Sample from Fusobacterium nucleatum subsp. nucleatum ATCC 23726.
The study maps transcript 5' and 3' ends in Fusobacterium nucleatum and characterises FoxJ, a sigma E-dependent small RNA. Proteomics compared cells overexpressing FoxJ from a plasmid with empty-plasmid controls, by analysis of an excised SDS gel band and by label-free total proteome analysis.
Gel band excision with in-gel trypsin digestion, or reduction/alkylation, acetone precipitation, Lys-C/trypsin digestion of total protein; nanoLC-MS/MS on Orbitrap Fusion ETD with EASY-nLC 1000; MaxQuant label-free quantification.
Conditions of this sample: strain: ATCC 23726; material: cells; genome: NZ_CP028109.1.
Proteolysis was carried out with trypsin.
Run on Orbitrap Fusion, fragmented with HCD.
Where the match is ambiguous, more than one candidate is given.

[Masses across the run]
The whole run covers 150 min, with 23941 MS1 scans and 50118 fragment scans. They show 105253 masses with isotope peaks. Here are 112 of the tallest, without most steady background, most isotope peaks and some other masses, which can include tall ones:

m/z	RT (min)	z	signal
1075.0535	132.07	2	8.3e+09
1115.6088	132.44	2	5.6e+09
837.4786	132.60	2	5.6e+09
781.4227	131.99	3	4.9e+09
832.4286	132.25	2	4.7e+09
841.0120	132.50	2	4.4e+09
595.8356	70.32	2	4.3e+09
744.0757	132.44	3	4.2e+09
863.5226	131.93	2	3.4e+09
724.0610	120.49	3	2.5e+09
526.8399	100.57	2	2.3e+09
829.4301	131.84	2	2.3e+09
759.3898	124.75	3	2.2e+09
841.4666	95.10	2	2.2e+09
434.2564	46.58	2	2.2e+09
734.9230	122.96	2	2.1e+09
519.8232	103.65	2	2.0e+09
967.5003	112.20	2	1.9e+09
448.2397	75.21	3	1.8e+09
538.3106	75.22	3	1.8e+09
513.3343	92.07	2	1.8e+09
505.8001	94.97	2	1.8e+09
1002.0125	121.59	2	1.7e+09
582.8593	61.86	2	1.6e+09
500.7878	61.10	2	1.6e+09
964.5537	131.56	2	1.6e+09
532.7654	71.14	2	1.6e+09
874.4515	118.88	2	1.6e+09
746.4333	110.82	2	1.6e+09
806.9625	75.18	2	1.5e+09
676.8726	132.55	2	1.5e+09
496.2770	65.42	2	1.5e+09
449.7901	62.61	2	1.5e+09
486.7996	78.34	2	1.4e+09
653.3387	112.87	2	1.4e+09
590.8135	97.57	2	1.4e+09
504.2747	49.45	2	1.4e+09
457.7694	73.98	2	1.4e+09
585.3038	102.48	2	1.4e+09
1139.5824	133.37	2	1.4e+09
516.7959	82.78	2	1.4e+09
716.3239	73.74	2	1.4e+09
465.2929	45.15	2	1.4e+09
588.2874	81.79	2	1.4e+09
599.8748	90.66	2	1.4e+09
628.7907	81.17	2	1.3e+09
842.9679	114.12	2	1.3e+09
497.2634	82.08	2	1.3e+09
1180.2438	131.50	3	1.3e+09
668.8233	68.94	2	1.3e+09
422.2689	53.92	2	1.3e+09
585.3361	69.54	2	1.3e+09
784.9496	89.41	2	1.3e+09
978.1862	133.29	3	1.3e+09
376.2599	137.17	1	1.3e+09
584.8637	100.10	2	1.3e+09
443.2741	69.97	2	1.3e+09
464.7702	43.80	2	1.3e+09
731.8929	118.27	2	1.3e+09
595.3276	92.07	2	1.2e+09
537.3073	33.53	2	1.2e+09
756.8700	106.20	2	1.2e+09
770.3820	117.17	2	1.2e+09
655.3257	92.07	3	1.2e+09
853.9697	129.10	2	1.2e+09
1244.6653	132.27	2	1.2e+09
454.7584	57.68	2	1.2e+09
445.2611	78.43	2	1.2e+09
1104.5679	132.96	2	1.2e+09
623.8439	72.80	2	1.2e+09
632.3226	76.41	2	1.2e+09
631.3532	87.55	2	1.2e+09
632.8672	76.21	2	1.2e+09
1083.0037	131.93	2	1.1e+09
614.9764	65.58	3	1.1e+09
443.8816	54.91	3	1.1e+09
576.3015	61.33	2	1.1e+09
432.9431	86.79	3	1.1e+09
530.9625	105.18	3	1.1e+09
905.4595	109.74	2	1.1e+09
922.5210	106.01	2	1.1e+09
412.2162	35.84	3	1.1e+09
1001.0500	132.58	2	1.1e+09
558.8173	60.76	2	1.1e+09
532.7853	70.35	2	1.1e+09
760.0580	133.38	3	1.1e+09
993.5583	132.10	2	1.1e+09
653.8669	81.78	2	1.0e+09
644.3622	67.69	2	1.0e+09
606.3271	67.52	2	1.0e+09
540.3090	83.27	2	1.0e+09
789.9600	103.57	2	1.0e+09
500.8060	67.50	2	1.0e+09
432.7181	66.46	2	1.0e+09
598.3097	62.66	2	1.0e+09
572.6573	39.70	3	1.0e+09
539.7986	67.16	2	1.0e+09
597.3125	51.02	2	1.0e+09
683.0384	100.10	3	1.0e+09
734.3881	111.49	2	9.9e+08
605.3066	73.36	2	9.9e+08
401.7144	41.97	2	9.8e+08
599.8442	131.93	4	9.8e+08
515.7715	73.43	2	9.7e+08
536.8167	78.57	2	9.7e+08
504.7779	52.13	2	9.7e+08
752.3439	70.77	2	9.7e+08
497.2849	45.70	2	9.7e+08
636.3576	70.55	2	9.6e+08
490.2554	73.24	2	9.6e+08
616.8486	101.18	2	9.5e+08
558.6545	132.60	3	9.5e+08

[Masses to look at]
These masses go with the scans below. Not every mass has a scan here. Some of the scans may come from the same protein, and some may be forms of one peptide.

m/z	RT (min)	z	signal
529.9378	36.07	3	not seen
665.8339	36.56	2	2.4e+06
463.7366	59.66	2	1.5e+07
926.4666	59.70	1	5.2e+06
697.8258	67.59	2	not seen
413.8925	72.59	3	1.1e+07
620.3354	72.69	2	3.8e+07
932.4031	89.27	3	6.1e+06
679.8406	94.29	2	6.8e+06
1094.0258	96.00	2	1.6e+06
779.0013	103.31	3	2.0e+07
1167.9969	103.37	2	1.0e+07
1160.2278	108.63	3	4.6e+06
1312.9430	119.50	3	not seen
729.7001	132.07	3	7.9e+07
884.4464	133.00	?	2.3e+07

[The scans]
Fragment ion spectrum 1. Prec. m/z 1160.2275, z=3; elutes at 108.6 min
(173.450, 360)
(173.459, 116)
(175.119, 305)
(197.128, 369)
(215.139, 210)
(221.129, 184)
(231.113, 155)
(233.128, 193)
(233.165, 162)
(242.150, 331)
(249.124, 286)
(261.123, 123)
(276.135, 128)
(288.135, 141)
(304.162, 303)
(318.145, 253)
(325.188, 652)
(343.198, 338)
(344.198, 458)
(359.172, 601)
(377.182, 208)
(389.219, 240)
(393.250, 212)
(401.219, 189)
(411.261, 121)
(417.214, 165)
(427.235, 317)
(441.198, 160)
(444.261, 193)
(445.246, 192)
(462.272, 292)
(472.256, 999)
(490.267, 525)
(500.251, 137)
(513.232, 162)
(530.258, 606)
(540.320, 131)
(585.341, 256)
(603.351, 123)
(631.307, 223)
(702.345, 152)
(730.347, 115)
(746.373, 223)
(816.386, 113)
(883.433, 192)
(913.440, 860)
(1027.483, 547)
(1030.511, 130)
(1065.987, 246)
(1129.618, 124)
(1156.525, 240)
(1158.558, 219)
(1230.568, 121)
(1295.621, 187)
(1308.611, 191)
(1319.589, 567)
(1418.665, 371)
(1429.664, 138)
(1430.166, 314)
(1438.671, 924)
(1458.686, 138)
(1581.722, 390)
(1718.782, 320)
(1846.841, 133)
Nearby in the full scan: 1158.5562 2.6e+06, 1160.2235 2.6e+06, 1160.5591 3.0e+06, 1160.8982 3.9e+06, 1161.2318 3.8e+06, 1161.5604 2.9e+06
Interpreted peaks:
175.119 y1 +R
304.162 y2 +E
530.258 y4 +PE
631.307 y5 +T
702.345 y6 +A
816.386 y7 +N
913.440 y8 +P
1027.483 y9 +N
1156.525 y10 +E
1319.589 y11 +Y
1418.665 y12 +V
1581.722 y13 +Y
1718.782 y14 +H
1846.841 y15 +Q
1065.987 y17²⁺ +HF
1230.568 y20²⁺ +TID
1308.611 y22²⁺ +GV
1438.671 y24²⁺ +PY
242.150 b3 +GAL
343.198 b4 +T
490.267 b5 +F
603.351 b6 +I
513.232 y4-NH3
1429.664 y24-H2O²⁺
1430.166 y24-NH3²⁺
325.188 b4-H2O
472.256 b5-H2O
585.341 b6-H2O
462.272 a5
197.128 int LT-H2O
215.139 int LT
221.129 int TF-CO
231.113 int TF-H2O
233.128 int PY-CO
249.124 int TF
261.123 int PY
276.135 int FQ
318.145 int PYG
417.214 int PYGV
Sequences that fit:
1. GALTFIPYGVTIDHFQHYVYENPNATPEER: 99%
From: Oligoendopeptidase, M3 family (HMPREF0397_0887, D5RCF2)

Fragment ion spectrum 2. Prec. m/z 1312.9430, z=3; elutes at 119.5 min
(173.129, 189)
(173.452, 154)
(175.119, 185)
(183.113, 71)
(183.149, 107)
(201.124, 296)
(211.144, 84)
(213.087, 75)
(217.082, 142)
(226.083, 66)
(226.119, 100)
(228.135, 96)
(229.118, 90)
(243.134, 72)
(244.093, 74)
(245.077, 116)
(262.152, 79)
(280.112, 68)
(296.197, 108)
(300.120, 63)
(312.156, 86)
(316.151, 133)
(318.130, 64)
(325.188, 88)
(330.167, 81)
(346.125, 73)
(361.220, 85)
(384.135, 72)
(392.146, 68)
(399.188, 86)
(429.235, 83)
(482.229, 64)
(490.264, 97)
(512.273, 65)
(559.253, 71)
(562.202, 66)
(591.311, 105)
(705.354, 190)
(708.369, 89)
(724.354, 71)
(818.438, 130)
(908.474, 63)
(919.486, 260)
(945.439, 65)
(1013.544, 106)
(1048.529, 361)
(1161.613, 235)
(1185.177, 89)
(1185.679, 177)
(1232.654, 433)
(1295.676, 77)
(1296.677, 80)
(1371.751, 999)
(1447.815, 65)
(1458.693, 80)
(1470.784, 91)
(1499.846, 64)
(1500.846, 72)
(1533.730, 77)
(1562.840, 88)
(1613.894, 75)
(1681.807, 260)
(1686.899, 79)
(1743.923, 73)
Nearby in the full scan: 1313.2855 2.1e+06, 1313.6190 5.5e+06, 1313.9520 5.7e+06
Interpreted peaks:
175.119 y1 +R
262.152 y2 +S
361.220 y3 +V
490.264 y4 +E
591.311 y5 +T
705.354 y6 +N
818.438 y7 +L
919.486 y8 +T
1048.529 y9 +E
1161.613 y10 +I
1371.751 y12 +PI
1499.846 y13 +K
1613.894 y14 +N
201.124 b2 +LS
429.235 b4 +ID
183.113 b2-H2O
296.197 b3-H2O
512.273 b5-H2O
173.129 a2
183.149 int PI-CO
211.144 int PI
217.082 int DT
226.083 int EN-H2O
228.135 int LN
229.118 int ID
243.134 int IE
244.093 int EN
245.077 int DE
300.120 int DTT-H2O
312.156 int IDT-H2O
316.151 int SID
318.130 int DTT
330.167 int IDT
346.125 int TDE
392.146 int DEF
1500.846 y13 13C
Sequences that fit:
1. LSIDTTDEFYENENNFFDENKPIIETLNTEVSR: 90%
From: Oligoendopeptidase, M3 family (HMPREF0397_0887, D5RCF2)

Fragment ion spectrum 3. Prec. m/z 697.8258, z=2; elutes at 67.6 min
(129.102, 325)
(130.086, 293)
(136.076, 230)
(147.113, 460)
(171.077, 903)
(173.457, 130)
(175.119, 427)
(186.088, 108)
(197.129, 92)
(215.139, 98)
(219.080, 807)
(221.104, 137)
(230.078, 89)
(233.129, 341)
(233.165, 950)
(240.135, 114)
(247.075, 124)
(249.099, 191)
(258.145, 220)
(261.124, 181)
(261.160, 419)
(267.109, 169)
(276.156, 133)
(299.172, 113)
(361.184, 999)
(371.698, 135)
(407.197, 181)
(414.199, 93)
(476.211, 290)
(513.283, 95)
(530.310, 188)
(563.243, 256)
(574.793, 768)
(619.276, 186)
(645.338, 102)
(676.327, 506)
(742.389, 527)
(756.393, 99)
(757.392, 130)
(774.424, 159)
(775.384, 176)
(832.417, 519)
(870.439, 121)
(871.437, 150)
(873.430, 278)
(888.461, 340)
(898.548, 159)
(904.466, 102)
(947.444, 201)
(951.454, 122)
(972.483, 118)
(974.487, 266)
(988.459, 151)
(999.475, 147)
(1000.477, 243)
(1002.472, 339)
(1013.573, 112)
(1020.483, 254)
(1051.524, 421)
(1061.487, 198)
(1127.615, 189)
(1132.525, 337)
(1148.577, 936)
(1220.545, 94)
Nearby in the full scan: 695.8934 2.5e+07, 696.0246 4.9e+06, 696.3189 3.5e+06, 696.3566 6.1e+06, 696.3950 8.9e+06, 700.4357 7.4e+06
Interpreted peaks:
147.113 y1 +K
276.156 y2 +E
407.197 y3 +M
619.276 y5 +PD
775.384 y6 +R
888.461 y7 +I
1051.524 y8 +Y
1148.577 y9 +P
574.793 y9²⁺
247.075 b2 +DM
873.430 b7
988.459 b8 +D
129.102 y1-H2O
130.086 y1-NH3
258.145 y2-H2O
871.437 y7-NH3
219.080 a2
530.310 int PYIR
742.389 int PYIRPD
136.076 immonium Y
Sequences that fit:
1. DMPYIRPDMEK: 99%
From: Oligoendopeptidase, M3 family (HMPREF0397_0887, D5RCF2)

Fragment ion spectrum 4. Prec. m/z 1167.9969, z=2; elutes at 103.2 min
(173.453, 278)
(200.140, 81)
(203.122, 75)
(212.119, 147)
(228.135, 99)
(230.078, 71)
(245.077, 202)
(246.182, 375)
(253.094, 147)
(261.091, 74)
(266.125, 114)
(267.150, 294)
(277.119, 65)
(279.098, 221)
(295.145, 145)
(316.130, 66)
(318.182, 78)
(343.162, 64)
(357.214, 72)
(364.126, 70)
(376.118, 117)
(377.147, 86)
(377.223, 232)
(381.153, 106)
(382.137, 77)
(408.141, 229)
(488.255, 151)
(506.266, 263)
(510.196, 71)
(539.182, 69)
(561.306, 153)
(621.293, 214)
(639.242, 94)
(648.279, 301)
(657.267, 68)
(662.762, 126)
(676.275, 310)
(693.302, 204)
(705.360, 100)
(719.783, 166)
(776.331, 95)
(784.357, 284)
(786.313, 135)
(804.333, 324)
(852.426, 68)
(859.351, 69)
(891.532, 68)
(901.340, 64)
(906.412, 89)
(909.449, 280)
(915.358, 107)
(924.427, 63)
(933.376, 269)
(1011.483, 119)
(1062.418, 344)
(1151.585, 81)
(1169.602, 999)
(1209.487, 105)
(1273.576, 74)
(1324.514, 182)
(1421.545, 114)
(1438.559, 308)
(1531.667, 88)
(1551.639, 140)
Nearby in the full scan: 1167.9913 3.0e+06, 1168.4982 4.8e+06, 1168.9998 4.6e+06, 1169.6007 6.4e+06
Interpreted peaks:
246.182 y2 +VK
377.223 y3 +M
506.266 y4 +E
621.293 y5 +D
784.357 y6 +Y
1011.483 y8 +NI
1273.576 y10 +FD
1531.667 y12 +EE
295.145 b2 +FF
676.275 b5 +EDH
804.333 b6 +Q
933.376 b7 +E
1062.418 b8 +E
1209.487 b9 +F
1324.514 b10 +D
662.762 b10²⁺
1438.559 b11 +N
719.783 b11²⁺
1551.639 b12 +I
776.331 b12²⁺
488.255 y4-H2O
693.302 y11-NH3²⁺
267.150 a2
648.279 a5
200.140 int NI-CO
228.135 int NI
230.078 int DN
245.077 int ED
253.094 int DH
261.091 int EM
266.125 int HQ
277.119 int FE
279.098 int YD
343.162 int DNI
364.126 int EDH-H2O
376.118 int DEM
377.147 int FDN
381.153 int DHQ
382.137 int EDH
408.141 int YDE
510.196 int EDHQ
539.182 int YDEM
Sequences that fit:
1. FFEDHQEEFDNIYDEMVK: 99%
From: Oligoendopeptidase, M3 family (HMPREF0397_0887, D5RCF2)

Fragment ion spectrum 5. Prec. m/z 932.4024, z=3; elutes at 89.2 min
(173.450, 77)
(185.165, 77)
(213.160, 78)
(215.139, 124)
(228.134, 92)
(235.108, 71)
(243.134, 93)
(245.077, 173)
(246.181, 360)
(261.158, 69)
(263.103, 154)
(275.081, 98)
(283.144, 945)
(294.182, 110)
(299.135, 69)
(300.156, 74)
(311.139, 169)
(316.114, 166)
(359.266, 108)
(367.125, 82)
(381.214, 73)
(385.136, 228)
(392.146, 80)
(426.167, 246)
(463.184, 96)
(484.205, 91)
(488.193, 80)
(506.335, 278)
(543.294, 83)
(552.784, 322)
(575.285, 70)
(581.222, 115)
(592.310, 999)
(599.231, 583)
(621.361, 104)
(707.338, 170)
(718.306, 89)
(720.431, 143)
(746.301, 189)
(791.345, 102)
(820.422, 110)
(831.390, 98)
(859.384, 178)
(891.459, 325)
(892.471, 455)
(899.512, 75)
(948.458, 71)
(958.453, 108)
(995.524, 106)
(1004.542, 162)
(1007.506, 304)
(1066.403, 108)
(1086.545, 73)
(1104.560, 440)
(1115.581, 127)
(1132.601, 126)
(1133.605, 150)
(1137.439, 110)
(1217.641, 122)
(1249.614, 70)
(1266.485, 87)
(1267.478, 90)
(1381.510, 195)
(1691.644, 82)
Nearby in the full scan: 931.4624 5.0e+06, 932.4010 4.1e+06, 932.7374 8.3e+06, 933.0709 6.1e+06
Interpreted peaks:
246.181 y2 +VK
359.266 y3 +I
506.335 y4 +F
621.361 y5 +D
720.431 y6 +V
892.471 y8 +GD
1007.506 y9 +N[Deamidated]
1104.560 y10 +P
552.784 y10²⁺
311.139 b2 +YF
426.167 b3 +D
1691.644 b14
1086.545 y10-H2O
283.144 a2
299.135 int SNP
316.114 int DEA
385.136 int PN[Deamidated]GD
392.146 int FDE
463.184 int FDEA
484.205 int PN[Deamidated]GDV
599.231 int PN[Deamidated]GDVD
Sequences that fit:
1. YFDEAC[Carbamidomethyl]DFRDGNSNPN[Deamidated]GDVDFIVK: 90%
From: Oligoendopeptidase, M3 family (HMPREF0397_0887, D5RCF2)

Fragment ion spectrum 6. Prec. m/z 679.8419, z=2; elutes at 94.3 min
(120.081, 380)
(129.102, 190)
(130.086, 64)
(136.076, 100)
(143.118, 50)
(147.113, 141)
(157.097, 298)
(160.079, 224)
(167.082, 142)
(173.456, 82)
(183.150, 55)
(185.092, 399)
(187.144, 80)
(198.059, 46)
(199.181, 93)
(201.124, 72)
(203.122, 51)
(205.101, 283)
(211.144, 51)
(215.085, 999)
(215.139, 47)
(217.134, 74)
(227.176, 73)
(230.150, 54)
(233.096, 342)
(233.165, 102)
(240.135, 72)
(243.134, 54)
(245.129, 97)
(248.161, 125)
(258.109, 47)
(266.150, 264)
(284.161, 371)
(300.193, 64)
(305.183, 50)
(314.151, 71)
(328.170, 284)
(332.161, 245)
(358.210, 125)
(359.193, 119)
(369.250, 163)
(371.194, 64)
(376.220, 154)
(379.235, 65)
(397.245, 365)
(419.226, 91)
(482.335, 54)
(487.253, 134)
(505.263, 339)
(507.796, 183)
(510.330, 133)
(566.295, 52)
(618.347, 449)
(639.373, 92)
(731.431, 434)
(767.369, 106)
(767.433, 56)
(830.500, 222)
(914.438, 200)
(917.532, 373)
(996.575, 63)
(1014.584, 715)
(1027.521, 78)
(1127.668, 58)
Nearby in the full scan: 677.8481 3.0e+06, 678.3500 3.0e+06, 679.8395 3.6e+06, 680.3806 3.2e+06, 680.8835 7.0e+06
Interpreted peaks:
147.113 y1 +K
248.161 y2 +T
305.183 y3 +G
419.226 y4 +N
566.295 y5 +F
767.369 y7 +SN
914.438 y8 +F
1027.521 y9 +I
185.092 b2 +SP
332.161 b3 +F
129.102 y1-H2O
130.086 y1-NH3
230.150 y2-H2O
505.263 y9-H2O²⁺
167.082 b2-H2O
314.151 b3-H2O
157.097 a2
120.081 immonium F
Sequences that fit:
1. SPFIFSNFNGTK: 99%
From: Oligoendopeptidase, M3 family (HMPREF0397_0887, D5RCF2)
Probable co-eluting peptide: MTLPSVIIEQTK [z=2] - b2 233.096, y3 376.220, y5 618.347, y6 731.431, y7 830.500, y8 917.532, y9 1014.584, y10 1127.668

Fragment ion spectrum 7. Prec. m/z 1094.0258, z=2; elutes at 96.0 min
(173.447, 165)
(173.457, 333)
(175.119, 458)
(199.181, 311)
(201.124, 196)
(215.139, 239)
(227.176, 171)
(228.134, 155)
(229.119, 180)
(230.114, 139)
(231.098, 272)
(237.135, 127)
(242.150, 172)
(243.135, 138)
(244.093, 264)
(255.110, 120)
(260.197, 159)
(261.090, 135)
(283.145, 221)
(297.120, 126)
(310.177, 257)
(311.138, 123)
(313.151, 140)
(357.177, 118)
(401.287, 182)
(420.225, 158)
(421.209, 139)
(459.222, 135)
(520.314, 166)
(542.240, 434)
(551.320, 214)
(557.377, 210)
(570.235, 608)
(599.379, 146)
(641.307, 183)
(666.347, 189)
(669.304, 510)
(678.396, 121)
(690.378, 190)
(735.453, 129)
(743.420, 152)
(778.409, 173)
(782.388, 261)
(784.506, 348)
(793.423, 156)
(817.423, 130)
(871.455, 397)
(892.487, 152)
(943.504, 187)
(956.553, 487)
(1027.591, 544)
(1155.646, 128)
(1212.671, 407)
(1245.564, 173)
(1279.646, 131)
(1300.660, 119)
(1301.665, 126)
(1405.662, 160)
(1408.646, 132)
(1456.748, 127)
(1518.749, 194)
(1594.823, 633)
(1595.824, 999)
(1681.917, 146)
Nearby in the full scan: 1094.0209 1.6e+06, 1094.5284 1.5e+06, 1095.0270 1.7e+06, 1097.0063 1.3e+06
Interpreted peaks:
310.177 y2 +YK
551.320 y4 +LQ
666.347 y5 +D
1405.662 y11
1518.749 y12 +L
231.098 b2 +TE
570.235 b5 +MAH
669.304 b6 +V
782.388 b7 +L
1245.564 b11
420.225 y3-H2O
421.209 y3-NH3
542.240 a5
641.307 a6
357.177 int DLQ
Sequences that fit:
1. TEMAHVLGYENYIDLQYK: 99%
From: Oligoendopeptidase, M3 family (HMPREF0397_0887, D5RCF2)

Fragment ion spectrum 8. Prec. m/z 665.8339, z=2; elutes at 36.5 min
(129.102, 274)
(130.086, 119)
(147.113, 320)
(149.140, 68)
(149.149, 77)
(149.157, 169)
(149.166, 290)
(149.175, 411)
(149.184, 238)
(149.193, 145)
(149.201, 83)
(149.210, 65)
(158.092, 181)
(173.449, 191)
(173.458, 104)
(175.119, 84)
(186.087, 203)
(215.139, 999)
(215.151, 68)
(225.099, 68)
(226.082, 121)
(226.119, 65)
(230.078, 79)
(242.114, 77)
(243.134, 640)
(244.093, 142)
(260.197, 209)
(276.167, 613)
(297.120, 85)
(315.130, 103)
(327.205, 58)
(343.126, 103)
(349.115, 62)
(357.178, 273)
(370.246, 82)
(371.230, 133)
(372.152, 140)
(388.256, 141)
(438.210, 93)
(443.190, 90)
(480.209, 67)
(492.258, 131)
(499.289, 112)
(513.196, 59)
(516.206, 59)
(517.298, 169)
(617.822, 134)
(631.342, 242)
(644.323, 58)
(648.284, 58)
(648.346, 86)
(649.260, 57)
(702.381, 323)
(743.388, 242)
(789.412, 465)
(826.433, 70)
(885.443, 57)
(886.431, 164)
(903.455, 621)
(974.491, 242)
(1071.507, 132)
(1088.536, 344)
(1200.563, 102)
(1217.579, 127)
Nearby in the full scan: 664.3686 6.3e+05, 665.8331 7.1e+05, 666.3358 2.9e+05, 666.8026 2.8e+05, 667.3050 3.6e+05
Interpreted peaks:
147.113 y1 +K
260.197 y2 +I
388.256 y3 +Q
517.298 y4 +E
631.342 y5 +N
702.381 y6 +A
789.412 y7 +S
903.455 y8 +N
974.491 y9 +A
1088.536 y10 +N
1217.579 y11 +E
243.134 b2 +IE
357.178 b3 +N
129.102 y1-H2O
130.086 y1-NH3
370.246 y3-H2O
371.230 y3-NH3
499.289 y4-H2O
885.443 y8-H2O
886.431 y8-NH3
1071.507 y10-NH3
215.139 a2
158.092 int NA-CO
186.087 int NA
226.082 int EN-H2O
244.093 int EN
297.120 int ENA-H2O
315.130 int ENA
372.152 int NEQ
443.190 int ANEQ
Sequences that fit:
1. IENANSANEQIK: 99%
From: Oligoendopeptidase, M3 family (HMPREF0397_0887, D5RCF2)

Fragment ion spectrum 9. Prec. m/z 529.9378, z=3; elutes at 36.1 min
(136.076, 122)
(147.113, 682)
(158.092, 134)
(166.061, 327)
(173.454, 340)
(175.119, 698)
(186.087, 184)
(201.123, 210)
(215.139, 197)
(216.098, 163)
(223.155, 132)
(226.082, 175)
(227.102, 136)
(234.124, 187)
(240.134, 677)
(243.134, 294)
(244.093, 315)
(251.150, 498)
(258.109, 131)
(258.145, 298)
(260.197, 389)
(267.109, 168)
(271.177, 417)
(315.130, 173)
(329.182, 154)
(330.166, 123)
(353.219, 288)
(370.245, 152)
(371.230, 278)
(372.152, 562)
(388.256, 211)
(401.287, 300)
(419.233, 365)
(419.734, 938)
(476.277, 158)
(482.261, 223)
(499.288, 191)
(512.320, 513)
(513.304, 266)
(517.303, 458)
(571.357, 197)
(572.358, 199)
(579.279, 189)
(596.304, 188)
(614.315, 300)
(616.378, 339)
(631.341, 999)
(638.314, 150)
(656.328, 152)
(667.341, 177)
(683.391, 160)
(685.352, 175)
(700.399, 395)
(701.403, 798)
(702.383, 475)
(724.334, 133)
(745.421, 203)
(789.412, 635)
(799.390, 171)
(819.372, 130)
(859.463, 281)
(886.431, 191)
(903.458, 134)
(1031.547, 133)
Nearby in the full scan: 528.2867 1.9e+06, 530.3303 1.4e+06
Relative to scan 8, the neutral mass is about 257.14 Da heavier. Recurring here: scan 8's y1, y2, y3, y4, y5, y6, y7 and y8. Moved by the same mass: that scan's b3 to 614.315 (b5 here).
Interpreted peaks:
147.113 y1 +K
260.197 y2 +I
388.256 y3 +Q
517.303 y4 +E
631.341 y5 +N
702.383 y6 +A
789.412 y7 +S
903.458 y8 +N
258.145 b2 +EK
371.230 b3 +I
614.315 b5 +EN
685.352 b6 +A
799.390 b7 +N
886.431 b8 +S
370.245 y3-H2O
499.288 y4-H2O
240.134 b2-H2O
353.219 b3-H2O
482.261 b4-H2O
596.304 b5-H2O
667.341 b6-H2O
315.130 int ENA
372.152 int NEQ
Sequences that fit:
1. EKIENANSANEQIK: 99%
From: Oligoendopeptidase, M3 family (HMPREF0397_0887, D5RCF2)

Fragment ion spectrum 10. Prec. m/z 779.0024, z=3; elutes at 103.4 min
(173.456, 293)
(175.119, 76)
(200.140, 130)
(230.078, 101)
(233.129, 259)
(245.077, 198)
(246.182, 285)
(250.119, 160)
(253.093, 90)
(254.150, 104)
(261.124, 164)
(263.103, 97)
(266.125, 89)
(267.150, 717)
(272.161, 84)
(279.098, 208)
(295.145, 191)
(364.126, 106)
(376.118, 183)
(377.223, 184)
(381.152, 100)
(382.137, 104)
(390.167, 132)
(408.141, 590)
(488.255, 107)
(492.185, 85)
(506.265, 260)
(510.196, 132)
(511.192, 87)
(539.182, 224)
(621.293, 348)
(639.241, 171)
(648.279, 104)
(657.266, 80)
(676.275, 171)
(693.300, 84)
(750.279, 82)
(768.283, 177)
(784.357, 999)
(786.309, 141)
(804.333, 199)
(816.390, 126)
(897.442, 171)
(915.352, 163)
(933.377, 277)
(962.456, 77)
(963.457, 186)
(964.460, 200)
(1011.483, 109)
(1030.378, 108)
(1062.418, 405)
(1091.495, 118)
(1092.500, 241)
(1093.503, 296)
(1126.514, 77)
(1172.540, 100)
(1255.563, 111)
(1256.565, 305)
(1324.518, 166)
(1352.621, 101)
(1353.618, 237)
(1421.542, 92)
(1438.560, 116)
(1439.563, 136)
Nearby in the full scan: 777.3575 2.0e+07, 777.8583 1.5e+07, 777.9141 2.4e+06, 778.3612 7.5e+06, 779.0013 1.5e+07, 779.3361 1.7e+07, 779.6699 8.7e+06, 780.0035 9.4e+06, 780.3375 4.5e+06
Same neutral mass as scan 4, at another charge and at about the same time. Shared peaks include scan 4's b10, b11, y2, y3, y4, y5, y6 and y8.
Interpreted peaks:
246.182 y2 +VK
377.223 y3 +M
506.265 y4 +E
621.293 y5 +D
784.357 y6 +Y
897.442 y7 +I
1011.483 y8 +N
1126.514 y9 +D
295.145 b2 +FF
676.275 b5 +EDH
804.333 b6 +Q
933.377 b7 +E
1062.418 b8 +E
1324.518 b10 +FD
1438.560 b11 +N
488.255 y4-H2O
1255.563 y10-H2O
693.300 y11-NH3²⁺
1421.542 b11-NH3
267.150 a2
648.279 a5
230.078 int DN
245.077 int ED
253.093 int DH
263.103 int FD
266.125 int HQ
279.098 int YD
364.126 int EDH-H2O
376.118 int DEM
381.152 int DHQ
382.137 int EDH
408.141 int YDE
510.196 int EDHQ
539.182 int YDEM
1439.563 b11 13C
Sequences that fit:
1. FFEDHQEEFDNIYDEMVK: 99%
From: Oligoendopeptidase, M3 family (HMPREF0397_0887, D5RCF2)

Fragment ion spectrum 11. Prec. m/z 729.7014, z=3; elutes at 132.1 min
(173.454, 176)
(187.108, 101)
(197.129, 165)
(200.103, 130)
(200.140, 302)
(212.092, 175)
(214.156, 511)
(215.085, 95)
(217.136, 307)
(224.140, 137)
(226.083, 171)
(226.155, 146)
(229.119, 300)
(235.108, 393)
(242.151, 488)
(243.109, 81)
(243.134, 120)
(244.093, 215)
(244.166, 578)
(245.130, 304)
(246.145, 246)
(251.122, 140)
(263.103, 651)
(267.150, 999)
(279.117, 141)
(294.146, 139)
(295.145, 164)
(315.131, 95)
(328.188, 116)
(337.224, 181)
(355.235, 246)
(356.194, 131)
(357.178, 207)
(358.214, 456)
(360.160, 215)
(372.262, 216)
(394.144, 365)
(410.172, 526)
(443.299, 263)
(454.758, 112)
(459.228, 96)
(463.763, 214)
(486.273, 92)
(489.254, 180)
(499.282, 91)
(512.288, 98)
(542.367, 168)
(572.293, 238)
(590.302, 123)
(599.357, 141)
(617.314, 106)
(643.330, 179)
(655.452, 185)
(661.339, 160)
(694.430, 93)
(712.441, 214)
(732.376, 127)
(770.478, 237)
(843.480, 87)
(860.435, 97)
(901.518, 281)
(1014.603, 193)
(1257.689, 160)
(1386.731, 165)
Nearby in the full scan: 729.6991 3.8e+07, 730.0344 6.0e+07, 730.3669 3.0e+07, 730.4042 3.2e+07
Interpreted peaks:
244.166 y2 +PK
372.262 y3 +K
443.299 y4 +A
542.367 y5 +V
655.452 y6 +L
770.478 y7 +D
901.518 y8 +M
1014.603 y9 +L
1257.689 y11 +NE
1386.731 y12 +E
295.145 b2 +FF
410.172 b3 +D
226.155 y2-H2O
355.235 y3-NH3
267.150 a2
328.188 int DLV
357.178 int IEN
360.160 int LMD
394.144 int DFM
459.228 int MDLV
Sequences that fit:
1. FFDFMIENELMDLVAKPK: 99%
From: Oligoendopeptidase, M3 family (HMPREF0397_0887, D5RCF2)

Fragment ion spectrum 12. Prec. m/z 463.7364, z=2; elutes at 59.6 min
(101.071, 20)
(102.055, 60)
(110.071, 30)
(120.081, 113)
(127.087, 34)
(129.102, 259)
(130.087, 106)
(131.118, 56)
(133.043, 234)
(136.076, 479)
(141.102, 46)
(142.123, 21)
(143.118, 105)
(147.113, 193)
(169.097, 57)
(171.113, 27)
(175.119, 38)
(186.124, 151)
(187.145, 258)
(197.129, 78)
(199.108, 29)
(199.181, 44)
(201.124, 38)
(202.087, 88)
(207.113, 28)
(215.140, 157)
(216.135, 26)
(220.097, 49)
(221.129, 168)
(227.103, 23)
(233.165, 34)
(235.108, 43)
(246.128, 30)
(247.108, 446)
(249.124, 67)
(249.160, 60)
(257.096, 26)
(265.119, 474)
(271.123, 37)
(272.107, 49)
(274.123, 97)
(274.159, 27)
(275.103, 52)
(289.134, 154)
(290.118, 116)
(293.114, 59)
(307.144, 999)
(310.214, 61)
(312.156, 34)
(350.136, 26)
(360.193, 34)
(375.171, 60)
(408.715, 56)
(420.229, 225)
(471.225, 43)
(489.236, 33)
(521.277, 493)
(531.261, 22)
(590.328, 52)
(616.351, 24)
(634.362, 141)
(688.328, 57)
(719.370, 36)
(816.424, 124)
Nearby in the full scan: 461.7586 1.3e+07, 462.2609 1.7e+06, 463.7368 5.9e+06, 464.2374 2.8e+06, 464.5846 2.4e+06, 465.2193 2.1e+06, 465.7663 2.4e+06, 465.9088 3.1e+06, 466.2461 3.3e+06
Interpreted peaks:
147.113 y1 +K
307.144 y2 +C[Carbamidomethyl]
420.229 y3 +L
521.277 y4 +T
634.362 y5 +I
293.114 b2 +EY
129.102 y1-H2O
130.087 y1-NH3
289.134 y2-H2O
290.118 y2-NH3
616.351 y5-H2O
275.103 b2-H2O
489.236 b4-H2O
102.055 a1
265.119 a2
187.145 int IT-CO
197.129 int IT-H2O
215.140 int IT
246.128 int LC[Carbamidomethyl]-CO
274.123 int LC[Carbamidomethyl]
375.171 int TLC[Carbamidomethyl]
133.043 immonium C(cam)
136.076 immonium Y
Sequences that fit:
1. EYITLC[Carbamidomethyl]K: 99%
From: Oligoendopeptidase, M3 family (HMPREF0397_0887, D5RCF2)

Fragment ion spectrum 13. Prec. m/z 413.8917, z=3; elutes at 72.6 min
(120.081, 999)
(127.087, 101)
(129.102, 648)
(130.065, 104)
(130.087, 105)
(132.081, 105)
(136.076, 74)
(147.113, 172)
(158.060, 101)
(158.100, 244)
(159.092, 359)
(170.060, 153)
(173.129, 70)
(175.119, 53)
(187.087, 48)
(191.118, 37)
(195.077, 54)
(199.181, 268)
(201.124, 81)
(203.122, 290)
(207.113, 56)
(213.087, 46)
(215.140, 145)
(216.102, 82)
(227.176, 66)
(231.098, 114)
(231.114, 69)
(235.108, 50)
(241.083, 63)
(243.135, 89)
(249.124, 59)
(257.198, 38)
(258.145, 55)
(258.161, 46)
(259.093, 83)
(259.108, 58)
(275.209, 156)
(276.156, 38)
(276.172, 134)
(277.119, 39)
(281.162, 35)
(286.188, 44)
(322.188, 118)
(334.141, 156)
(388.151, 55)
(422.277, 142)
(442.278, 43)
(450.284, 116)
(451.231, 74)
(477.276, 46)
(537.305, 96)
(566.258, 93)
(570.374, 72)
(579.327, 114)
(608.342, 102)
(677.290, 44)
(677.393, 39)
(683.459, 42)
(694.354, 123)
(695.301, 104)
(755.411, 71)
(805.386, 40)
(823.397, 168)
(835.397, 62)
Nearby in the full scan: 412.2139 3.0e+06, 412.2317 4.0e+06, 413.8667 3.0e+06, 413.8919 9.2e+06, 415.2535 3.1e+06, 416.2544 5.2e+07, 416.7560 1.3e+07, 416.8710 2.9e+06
Interpreted peaks:
147.113 y1 +K
275.209 y2 +K
422.277 y3 +F
537.305 y4 +D
608.342 y5 +A
755.411 y6 +F
227.176 b2 +II
129.102 y1-H2O
130.087 y1-NH3
257.198 y2-H2O
199.181 a2
334.141 int FAD
120.081 immonium F
Sequences that fit:
1. IIEEFADFKK: 99%
From: Oligoendopeptidase, M3 family (HMPREF0397_0887, D5RCF2)
Probable co-eluting peptide: MVWEDEFRK [z=3] - y3 450.284, y4 579.327, y5 694.354, y6 823.397

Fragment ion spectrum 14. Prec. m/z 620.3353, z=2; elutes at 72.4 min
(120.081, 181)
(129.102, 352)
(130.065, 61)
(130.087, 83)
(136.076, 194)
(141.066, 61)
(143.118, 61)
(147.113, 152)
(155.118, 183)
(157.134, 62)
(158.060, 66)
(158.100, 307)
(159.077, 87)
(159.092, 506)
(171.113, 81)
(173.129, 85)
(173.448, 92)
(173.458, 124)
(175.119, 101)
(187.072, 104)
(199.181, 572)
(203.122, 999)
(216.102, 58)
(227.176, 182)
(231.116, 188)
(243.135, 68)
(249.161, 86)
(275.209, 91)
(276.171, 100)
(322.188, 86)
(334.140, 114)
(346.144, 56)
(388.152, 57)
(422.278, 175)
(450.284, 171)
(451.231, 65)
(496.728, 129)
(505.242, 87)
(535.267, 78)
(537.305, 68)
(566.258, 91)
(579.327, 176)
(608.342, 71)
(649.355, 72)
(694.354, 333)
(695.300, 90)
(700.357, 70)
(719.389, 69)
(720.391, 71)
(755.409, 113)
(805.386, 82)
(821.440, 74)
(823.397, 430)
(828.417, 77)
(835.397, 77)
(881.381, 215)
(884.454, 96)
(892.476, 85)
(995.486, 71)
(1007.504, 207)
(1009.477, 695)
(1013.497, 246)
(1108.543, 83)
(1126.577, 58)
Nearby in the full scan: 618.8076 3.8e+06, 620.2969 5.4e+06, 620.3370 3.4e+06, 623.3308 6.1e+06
The same neutral mass as scan 13, at another charge and at about the same time. The peaks in common include that scan's b2, y1, y2, y3, y4, y5 and y6.
Interpreted peaks:
147.113 y1 +K
275.209 y2 +K
422.278 y3 +F
537.305 y4 +D
608.342 y5 +A
755.409 y6 +F
884.454 y7 +E
1013.497 y8 +E
1126.577 y9 +I
227.176 b2 +II
129.102 y1-H2O
130.087 y1-NH3
995.486 y8-H2O
199.181 a2
334.140 int FAD
120.081 immonium F
Sequences that fit:
1. IIEEFADFKK: 99%
From: Oligoendopeptidase, M3 family (HMPREF0397_0887, D5RCF2)
Probable co-eluting peptide: MVWEDEFRK [z=2] - b2 231.116, y3 450.284, y4 579.327, y5 694.354, y6 823.397, y7 1009.477, y8 1108.543

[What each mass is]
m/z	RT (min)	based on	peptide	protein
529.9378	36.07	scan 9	EKIENANSANEQIK	Oligoendopeptidase, M3 family (D5RCF2)
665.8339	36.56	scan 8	IENANSANEQIK	Oligoendopeptidase, M3 family (D5RCF2)
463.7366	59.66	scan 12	EYITLC[Carbamidomethyl]K	Oligoendopeptidase, M3 family (D5RCF2)
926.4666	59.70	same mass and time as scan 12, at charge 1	EYITLC[Carbamidomethyl]K	Oligoendopeptidase, M3 family (D5RCF2)
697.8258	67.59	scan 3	DMPYIRPDMEK	Oligoendopeptidase, M3 family (D5RCF2)
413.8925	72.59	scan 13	IIEEFADFKK	Oligoendopeptidase, M3 family (D5RCF2)
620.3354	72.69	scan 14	IIEEFADFKK	Oligoendopeptidase, M3 family (D5RCF2)
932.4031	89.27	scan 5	YFDEAC[Carbamidomethyl]DFRDGNSNPN[Deamidated]GDVDFIVK	Oligoendopeptidase, M3 family (D5RCF2)
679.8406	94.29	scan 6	SPFIFSNFNGTK	Oligoendopeptidase, M3 family (D5RCF2)
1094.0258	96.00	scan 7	TEMAHVLGYENYIDLQYK	Oligoendopeptidase, M3 family (D5RCF2)
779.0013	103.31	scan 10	FFEDHQEEFDNIYDEMVK	Oligoendopeptidase, M3 family (D5RCF2)
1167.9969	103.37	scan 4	FFEDHQEEFDNIYDEMVK	Oligoendopeptidase, M3 family (D5RCF2)
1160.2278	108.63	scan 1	GALTFIPYGVTIDHFQHYVYENPNATPEER	Oligoendopeptidase, M3 family (D5RCF2)
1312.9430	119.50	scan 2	LSIDTTDEFYENENNFFDENKPIIETLNTEVSR	Oligoendopeptidase, M3 family (D5RCF2)
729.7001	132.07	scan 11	FFDFMIENELMDLVAKPK	Oligoendopeptidase, M3 family (D5RCF2)
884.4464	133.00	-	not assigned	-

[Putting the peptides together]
- Scans 1, 2, 3, 4, 5, 6, 7, 8, 9, 10, 11, 12, 13 and 14: 12 peptides of Oligoendopeptidase, M3 family (HMPREF0397_0887, D5RCF2). These scans cover residues 5-15, 25-48, 61-93, 183-200, 203-220, 265-288, 304-321, 336-347, 415-444 and 512-518 of its 559 residues.